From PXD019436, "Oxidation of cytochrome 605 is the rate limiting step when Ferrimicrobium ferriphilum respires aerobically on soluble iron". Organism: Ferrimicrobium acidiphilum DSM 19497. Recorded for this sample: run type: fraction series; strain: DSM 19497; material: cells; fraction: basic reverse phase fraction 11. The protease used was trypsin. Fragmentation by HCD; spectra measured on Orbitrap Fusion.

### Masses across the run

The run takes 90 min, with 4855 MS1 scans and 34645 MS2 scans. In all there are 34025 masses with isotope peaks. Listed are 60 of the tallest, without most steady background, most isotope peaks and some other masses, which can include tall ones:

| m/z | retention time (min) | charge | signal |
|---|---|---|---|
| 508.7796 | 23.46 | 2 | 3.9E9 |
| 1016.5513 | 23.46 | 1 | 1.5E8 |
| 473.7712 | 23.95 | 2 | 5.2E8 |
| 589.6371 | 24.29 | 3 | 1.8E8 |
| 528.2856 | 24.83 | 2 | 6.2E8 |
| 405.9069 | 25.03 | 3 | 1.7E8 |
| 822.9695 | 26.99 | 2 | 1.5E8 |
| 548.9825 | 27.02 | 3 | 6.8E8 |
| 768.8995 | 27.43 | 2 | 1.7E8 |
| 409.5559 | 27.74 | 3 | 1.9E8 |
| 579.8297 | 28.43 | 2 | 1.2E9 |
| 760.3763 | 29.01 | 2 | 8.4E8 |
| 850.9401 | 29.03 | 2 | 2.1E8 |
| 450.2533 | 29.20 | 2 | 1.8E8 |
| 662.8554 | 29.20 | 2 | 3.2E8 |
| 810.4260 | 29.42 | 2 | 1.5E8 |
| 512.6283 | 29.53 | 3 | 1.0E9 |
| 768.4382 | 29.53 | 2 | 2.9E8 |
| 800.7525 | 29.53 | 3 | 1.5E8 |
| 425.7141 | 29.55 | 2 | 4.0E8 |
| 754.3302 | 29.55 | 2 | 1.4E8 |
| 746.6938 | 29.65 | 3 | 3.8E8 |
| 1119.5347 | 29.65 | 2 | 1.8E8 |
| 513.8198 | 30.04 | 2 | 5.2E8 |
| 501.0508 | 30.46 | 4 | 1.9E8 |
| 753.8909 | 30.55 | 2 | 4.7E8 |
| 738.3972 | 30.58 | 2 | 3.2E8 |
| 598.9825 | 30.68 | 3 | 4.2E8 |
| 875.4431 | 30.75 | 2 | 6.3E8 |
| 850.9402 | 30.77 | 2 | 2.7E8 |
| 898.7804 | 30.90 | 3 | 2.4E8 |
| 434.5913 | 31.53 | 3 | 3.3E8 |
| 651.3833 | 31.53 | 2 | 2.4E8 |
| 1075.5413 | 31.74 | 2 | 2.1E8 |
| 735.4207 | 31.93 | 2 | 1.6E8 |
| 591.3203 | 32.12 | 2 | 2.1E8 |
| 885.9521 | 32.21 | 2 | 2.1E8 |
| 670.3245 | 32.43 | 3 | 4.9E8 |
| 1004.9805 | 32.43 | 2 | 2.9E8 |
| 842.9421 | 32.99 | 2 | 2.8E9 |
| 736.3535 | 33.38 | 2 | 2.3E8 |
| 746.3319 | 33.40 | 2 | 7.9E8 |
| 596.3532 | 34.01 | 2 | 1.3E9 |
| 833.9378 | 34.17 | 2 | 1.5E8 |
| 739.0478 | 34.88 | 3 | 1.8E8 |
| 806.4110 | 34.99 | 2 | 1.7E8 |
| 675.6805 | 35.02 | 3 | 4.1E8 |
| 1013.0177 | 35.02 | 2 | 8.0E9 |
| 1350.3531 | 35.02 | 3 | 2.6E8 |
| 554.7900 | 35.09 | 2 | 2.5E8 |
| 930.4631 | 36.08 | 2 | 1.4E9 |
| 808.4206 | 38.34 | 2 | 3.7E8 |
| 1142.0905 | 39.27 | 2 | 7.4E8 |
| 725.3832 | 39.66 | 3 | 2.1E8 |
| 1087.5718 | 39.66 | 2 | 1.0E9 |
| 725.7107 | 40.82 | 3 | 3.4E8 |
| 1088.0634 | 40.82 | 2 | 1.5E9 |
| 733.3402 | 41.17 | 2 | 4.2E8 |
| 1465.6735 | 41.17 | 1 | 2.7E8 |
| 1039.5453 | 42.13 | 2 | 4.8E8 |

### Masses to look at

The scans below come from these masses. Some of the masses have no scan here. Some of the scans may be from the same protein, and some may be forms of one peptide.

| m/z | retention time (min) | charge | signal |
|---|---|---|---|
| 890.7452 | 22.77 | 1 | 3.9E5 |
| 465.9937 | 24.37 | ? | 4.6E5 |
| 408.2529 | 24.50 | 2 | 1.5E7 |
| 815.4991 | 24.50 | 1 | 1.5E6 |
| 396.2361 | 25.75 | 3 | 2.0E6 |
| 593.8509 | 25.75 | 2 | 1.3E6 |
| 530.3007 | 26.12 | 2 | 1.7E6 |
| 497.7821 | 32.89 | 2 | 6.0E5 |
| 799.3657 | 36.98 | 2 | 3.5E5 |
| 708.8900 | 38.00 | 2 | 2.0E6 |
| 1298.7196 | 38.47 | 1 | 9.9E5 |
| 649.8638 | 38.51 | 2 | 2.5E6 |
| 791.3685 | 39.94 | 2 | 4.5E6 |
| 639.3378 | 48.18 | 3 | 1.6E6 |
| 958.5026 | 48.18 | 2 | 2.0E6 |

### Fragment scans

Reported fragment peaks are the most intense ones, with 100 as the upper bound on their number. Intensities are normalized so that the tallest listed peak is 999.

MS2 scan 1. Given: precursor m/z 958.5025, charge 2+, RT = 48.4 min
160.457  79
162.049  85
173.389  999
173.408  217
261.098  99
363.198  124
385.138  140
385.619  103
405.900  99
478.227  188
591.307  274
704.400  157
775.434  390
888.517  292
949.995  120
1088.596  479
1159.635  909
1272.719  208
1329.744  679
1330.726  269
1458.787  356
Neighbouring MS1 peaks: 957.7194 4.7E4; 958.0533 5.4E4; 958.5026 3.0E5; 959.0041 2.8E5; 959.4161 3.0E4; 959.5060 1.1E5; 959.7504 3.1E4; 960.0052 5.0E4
Peptide call: ALDGTEGLAEALAIIDSTR - 99%
Source protein: PDZ domain (Also known as DHR or GLGF) (FEAC_18940, A0A0D8FT06)
What each peak is:
mz,ion
363.198,y3
478.227,y4
591.307,y5
704.400,y6
775.434,y7
888.517,y8
949.995,precursor-17(2+)
1088.596,y10
1159.635,y11
1272.719,y12
1329.744,y13
1458.787,y14

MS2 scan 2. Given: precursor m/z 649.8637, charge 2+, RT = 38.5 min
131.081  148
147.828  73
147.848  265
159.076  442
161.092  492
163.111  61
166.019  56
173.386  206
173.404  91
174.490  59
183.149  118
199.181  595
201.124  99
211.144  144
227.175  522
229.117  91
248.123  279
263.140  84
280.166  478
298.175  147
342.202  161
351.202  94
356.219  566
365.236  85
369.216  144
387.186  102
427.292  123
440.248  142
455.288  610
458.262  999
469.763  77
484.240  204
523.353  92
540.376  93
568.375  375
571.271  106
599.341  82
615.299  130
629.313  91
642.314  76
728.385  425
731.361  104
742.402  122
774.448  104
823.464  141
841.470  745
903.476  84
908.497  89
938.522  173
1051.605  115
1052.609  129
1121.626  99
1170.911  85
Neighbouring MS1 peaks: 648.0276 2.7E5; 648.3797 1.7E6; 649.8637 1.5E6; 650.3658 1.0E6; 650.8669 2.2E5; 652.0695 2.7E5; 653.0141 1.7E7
Peptide call: LIEVISGEPLSAA - 99%
Source protein: Esterase EstB (estB, A0A0D8FW47)
What each peak is:
mz,ion
131.081,internal SA-28
159.076,internal SA
161.092,y2
183.149,internal PL-28
199.181,a2
201.124,internal IS
211.144,internal PL
227.175,b2
229.117,internal EV
248.123,y3
280.166,internal PLS-18
298.175,internal PLS
342.202,internal IEV
356.219,b3
369.216,internal PLSA
387.186,internal ISGE
427.292,a4
440.248,y5-18
455.288,b4
458.262,y5
540.376,a5
568.375,b5
731.361,y8
823.464,b8-18
841.470,b8
938.522,b9
1051.605,b10
1052.609,b10 13C

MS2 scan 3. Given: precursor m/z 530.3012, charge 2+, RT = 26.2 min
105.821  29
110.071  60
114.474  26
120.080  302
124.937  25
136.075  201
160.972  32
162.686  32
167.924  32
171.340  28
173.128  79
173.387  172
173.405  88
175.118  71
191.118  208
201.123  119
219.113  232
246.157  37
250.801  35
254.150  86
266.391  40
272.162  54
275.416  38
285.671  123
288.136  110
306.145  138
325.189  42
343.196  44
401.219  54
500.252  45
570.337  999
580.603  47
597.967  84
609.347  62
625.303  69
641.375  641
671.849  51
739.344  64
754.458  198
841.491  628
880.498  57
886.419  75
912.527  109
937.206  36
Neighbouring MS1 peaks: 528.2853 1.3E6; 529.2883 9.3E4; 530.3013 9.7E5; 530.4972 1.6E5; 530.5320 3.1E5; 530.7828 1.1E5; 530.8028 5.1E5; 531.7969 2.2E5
Peptide call: FASLAPVQAR - 99%
Source protein: DNA polymerase III subunit tau (dnaX1, A0A0D8FXG8)
What each peak is:
mz,ion
120.080,F immonium
173.128,internal SL-28
175.118,y1
191.118,a2
201.123,internal SL
219.113,b2
246.157,y2
254.150,internal ASL-18
272.162,internal ASL
285.671,y5(2+)
288.136,b3-18
306.145,b3
325.189,internal PVQ
343.196,internal ASLA
401.219,b4-18
570.337,y5
641.375,y6
754.458,y7
841.491,y8
912.527,y9

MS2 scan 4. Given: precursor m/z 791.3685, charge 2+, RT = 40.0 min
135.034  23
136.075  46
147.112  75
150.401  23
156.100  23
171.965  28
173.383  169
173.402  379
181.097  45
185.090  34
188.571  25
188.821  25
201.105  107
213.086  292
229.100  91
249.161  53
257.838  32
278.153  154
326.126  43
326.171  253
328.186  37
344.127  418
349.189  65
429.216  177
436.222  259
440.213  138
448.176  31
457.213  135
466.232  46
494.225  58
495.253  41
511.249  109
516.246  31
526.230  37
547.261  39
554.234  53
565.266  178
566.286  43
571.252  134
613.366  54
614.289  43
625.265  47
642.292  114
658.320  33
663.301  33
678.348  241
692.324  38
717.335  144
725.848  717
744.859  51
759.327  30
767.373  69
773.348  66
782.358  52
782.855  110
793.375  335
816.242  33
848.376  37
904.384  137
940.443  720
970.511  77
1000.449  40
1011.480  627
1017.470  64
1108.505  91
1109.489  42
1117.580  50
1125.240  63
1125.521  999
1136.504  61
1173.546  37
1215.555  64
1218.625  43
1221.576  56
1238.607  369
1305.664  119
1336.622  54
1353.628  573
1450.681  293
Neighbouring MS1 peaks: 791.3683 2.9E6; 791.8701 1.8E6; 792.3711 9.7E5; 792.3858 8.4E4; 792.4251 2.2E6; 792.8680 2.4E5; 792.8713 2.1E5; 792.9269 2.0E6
Peptide call: MPDLNAFDLESAMK - 99%
Source protein: Large ribosomal subunit protein uL11 (rplK, A0A0D8FX04)
What each peak is:
mz,ion
147.112,y1
185.090,internal PD-28
201.105,a2
213.086,internal PD
229.100,b2
278.153,y2
326.171,internal PDL
344.127,b3
349.189,y3
429.216,a4
436.222,y4
440.213,internal PDLN
457.213,b4
511.249,internal PDLNA
565.266,y5
571.252,b5
625.265,b6-17
642.292,b6
658.320,internal PDLNAF
678.348,y6
717.335,y13-17(2+)
725.848,y13(2+)
782.358,precursor-18(2+)
782.855,precursor-17(2+)
793.375,y7
904.384,b8
940.443,y8
1000.449,b9-17
1011.480,y9
1017.470,b9
1108.505,y10-17
1125.521,y10
1221.576,y11-17
1238.607,y11
1353.628,y12
1450.681,y13

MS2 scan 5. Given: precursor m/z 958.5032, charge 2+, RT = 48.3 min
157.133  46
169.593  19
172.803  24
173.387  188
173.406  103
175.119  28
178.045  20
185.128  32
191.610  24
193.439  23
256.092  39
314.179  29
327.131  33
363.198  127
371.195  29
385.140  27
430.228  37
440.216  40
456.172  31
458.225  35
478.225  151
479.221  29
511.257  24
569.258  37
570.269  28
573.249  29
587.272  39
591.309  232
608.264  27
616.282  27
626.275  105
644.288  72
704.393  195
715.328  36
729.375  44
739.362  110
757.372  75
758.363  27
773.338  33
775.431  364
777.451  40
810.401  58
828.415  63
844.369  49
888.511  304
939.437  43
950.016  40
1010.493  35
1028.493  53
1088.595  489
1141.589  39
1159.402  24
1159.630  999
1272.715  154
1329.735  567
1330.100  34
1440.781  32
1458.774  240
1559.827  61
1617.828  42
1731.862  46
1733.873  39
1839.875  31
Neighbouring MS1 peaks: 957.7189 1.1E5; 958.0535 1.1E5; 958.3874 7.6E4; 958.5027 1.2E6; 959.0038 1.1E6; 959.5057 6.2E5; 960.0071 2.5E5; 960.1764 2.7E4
Same precursor as scan 1 and at about the same time. The peaks in common include that scan's y6, y7, y8, y10, y11, y12, y13 and y14.
Peptide call: ALDGTEGLAEALAIIDSTR - 99%
Source protein: PDZ domain (Also known as DHR or GLGF) (FEAC_18940, A0A0D8FT06)
What each peak is:
mz,ion
157.133,a2
175.119,y1
185.128,b2
363.198,y3
371.195,internal EGLA
430.228,a5
440.216,b5-18
458.225,b5
478.225,y4
569.258,b6-18
587.272,b6
591.309,y5
626.275,b7-18
644.288,b7
704.393,y6
729.375,a8
739.362,b8-18
757.372,b8
775.431,y7
810.401,b9-18
828.415,b9
888.511,y8
939.437,b10-18
1028.493,b11
1088.595,y10
1159.630,y11
1272.715,y12
1329.735,y13
1458.774,y14
1559.827,y15
1731.862,y17

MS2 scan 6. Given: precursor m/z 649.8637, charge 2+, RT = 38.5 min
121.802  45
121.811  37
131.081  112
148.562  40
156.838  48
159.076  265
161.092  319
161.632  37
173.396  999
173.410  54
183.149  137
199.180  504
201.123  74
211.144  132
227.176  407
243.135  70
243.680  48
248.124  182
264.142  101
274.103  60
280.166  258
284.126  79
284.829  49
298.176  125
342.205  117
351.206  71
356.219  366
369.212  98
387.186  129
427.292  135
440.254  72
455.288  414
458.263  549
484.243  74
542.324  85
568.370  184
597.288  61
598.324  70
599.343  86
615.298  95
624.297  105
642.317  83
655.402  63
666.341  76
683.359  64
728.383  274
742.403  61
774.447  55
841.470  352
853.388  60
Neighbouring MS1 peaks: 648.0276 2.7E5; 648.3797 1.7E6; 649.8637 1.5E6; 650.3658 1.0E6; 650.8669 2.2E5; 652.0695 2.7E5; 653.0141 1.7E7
Same precursor as scan 2 and at about the same time. Shared peaks include that scan's b2, b3, b4, b5, b8, y2, y3 and y5.
Peptide call: LIEVISGEPLSAA - 99%
Source protein: Esterase EstB (estB, A0A0D8FW47)
What each peak is:
mz,ion
131.081,internal SA-28
159.076,internal SA
161.092,y2
183.149,internal PL-28
199.180,a2
201.123,internal IS
211.144,internal PL
227.176,b2
243.135,internal IE
248.124,y3
274.103,internal SGE
280.166,internal PLS-18
284.126,internal GEP
298.176,internal PLS
342.205,internal IEV
356.219,b3
369.212,internal PLSA
387.186,internal ISGE
427.292,a4
440.254,y5-18
455.288,b4
458.263,y5
568.370,b5
655.402,b6
841.470,b8

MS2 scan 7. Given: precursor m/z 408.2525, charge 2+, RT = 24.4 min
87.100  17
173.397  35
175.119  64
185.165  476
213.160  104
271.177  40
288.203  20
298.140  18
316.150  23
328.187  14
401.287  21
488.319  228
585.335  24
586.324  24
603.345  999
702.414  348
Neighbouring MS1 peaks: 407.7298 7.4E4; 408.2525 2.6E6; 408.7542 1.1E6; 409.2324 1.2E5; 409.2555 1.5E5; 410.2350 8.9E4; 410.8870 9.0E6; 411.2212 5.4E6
Peptide call: IVDSIIR - 99%
Source protein: Glucose-1-phosphate thymidylyltransferase (rmlA, A0A0D8FY68)
What each peak is:
mz,ion
175.119,y1
185.165,a2
213.160,b2
271.177,y2-17
288.203,y2
298.140,internal DSI-18
316.150,internal DSI
328.187,b3
401.287,y3
488.319,y4
585.335,y5-18
586.324,y5-17
603.345,y5
702.414,y6

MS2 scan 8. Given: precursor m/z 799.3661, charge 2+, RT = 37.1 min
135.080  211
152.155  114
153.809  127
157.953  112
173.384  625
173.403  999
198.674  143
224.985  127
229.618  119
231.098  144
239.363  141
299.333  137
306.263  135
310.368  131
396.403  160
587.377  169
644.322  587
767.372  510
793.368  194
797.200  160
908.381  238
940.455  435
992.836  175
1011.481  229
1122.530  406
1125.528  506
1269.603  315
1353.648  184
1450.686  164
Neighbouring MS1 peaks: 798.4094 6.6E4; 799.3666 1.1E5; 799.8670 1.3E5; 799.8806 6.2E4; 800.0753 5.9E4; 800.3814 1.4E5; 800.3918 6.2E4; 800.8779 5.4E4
Relative to scan 4, the neutral mass is about 16.00 Da heavier. The peaks in common include scan 4's y7, y8, y9, y10, y12 and y13.
Peptide call: M[Oxidation]PDLNAFDLESAMK - 90%
Source protein: Large ribosomal subunit protein uL11 (rplK, A0A0D8FX04)
What each peak is:
mz,ion
767.372,precursor-64(2+)
793.368,y7
940.455,y8
1011.481,y9
1125.528,y10
1353.648,y12
1450.686,y13

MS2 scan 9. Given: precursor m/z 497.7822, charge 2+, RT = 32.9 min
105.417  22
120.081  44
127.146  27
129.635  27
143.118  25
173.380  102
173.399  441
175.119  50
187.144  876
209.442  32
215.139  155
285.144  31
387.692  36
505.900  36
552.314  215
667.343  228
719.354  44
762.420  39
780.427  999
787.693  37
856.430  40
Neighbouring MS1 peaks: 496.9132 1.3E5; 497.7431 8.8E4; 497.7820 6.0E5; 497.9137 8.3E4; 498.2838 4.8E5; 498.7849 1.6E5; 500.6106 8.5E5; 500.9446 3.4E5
Peptide call: TILDTLYR - 99%
Source protein: Esterase EstB (estB, A0A0D8FW47)
What each peak is:
mz,ion
175.119,y1
187.144,a2
215.139,b2
552.314,y4
667.343,y5
762.420,y6-18
780.427,y6

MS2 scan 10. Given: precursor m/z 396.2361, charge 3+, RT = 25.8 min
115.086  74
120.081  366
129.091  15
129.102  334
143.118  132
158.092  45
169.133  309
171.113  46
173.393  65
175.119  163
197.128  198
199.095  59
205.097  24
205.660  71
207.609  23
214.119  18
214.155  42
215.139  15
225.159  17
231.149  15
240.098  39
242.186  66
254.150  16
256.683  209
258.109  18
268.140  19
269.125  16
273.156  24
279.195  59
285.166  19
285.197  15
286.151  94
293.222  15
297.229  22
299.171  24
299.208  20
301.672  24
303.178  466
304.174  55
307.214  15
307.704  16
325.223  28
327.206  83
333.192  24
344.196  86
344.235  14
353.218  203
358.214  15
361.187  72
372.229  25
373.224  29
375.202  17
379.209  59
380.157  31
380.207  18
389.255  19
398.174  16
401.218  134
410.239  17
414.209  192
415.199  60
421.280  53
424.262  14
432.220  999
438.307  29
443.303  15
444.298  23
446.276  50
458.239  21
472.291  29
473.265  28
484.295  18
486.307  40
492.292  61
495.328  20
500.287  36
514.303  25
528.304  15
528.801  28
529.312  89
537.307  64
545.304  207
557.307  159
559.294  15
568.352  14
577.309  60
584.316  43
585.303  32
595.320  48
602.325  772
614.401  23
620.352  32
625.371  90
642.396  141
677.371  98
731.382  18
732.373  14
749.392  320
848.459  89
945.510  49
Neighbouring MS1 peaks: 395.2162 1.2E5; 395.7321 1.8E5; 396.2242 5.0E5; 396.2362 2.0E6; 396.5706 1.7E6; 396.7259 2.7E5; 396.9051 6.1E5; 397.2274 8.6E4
Peptide call: LKPVFGIEQR - 99%
Source protein: PDZ domain (Also known as DHR or GLGF) (FEAC_18940, A0A0D8FT06)
What each peak is:
mz,ion
120.081,F immonium
158.092,y1-17
169.133,internal PV-28
175.119,y1
197.128,internal PV
205.097,internal FG
207.609,y3-18(2+)
225.159,b2-17
240.098,internal EQ-18
242.186,b2
258.109,internal EQ
273.156,y4(2+)
285.166,y2-18
286.151,y2-17
303.178,y2
325.223,internal KPV
344.196,internal PVF
375.202,y6(2+)
401.218,internal PVFG
414.209,y3-18
421.280,b4-17
432.220,y3
438.307,b4
472.291,internal KPVF
473.265,y8(2+)
514.303,internal PVFGI
528.304,y9-18(2+)
528.801,y9-17(2+)
537.307,y9(2+)
545.304,y4
568.352,b5-17
584.316,y5-18
585.303,y5-17
602.325,y5
614.401,a6
625.371,b6-17
642.396,b6
731.382,y6-18
732.373,y6-17
749.392,y6
848.459,y7
945.510,y8
Likely interfering peptide: LGQLGFR, charge 2, m/z 395.73; its peaks: b2 171.113, b3 299.171, y3 379.209, y4 492.292, y5 620.352, y6 677.371

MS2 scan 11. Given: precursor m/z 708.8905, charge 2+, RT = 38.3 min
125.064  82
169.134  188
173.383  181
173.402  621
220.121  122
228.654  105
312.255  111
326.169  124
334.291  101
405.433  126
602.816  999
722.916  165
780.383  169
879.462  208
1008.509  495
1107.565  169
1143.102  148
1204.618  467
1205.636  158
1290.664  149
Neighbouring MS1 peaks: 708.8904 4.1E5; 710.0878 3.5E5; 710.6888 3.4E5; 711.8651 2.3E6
Peptide call: VIPVEVTIFEDR - 90%
Source protein: Large ribosomal subunit protein uL11 (rplK, A0A0D8FX04)
What each peak is:
mz,ion
326.169,internal PVE
602.816,y10(2+)
780.383,y6
879.462,y7
1008.509,y8
1107.565,y9
1204.618,y10

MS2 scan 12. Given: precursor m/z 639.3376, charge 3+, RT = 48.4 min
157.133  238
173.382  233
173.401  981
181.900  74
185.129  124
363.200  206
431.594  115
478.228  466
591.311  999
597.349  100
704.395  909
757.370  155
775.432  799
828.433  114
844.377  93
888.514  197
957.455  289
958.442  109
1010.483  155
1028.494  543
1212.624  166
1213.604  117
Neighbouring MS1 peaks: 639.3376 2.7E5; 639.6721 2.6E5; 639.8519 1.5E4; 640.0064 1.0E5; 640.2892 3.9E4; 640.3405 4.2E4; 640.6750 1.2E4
The same neutral mass as scan 1, in a different charge state and at about the same time. Recurring here: that scan's y3, y4, y5, y6, y7 and y8.
Peptide call: ALDGTEGLAEALAIIDSTR - 99%
Source protein: PDZ domain (Also known as DHR or GLGF) (FEAC_18940, A0A0D8FT06)
What each peak is:
mz,ion
157.133,a2
185.129,b2
363.200,y3
478.228,y4
591.311,y5
704.395,y6
757.370,b8
775.432,y7
888.514,y8
957.455,b10
1010.483,b11-18
1028.494,b11
1212.624,b13

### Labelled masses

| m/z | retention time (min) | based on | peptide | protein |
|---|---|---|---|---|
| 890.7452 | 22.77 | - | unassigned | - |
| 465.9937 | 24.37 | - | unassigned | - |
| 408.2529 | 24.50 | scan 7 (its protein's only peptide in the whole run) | IVDSIIR | rmlA (rests on one peptide) |
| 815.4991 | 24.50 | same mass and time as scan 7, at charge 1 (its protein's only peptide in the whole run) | IVDSIIR | rmlA (rests on one peptide) |
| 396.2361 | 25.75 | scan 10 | LKPVFGIEQR | PDZ domain (Also known as DHR or GLGF) (A0A0D8FT06) |
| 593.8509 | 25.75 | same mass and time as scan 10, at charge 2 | LKPVFGIEQR | PDZ domain (Also known as DHR or GLGF) (A0A0D8FT06) |
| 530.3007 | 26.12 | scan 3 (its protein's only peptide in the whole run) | FASLAPVQAR | dnaX1 (rests on one peptide) |
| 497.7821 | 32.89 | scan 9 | TILDTLYR | estB |
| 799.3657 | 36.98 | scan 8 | M[Oxidation]PDLNAFDLESAMK | rplK |
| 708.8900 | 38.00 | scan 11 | VIPVEVTIFEDR | rplK |
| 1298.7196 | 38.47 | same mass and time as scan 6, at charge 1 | LIEVISGEPLSAA | estB |
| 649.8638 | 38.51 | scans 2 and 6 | LIEVISGEPLSAA | estB |
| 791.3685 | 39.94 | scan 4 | MPDLNAFDLESAMK | rplK |
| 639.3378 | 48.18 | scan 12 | ALDGTEGLAEALAIIDSTR | PDZ domain (Also known as DHR or GLGF) (A0A0D8FT06) |
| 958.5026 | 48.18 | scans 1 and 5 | ALDGTEGLAEALAIIDSTR | PDZ domain (Also known as DHR or GLGF) (A0A0D8FT06) |

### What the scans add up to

- Scans 1, 5, 10 and 12: 2 peptides of PDZ domain (Also known as DHR or GLGF) (FEAC_18940, A0A0D8FT06). These scans cover residues 256-274 and 296-305 of its 364 residues.
- Scans 2, 6 and 9: 2 peptides of Esterase EstB (estB, A0A0D8FW47). These scans cover residues 149-156 and 202-214 of its 407 residues.
- Scans 4, 8 and 11: 2 peptides of Large ribosomal subunit protein uL11 (rplK, A0A0D8FX04). These scans cover residues 54-65 and 114-127 of its 142 residues.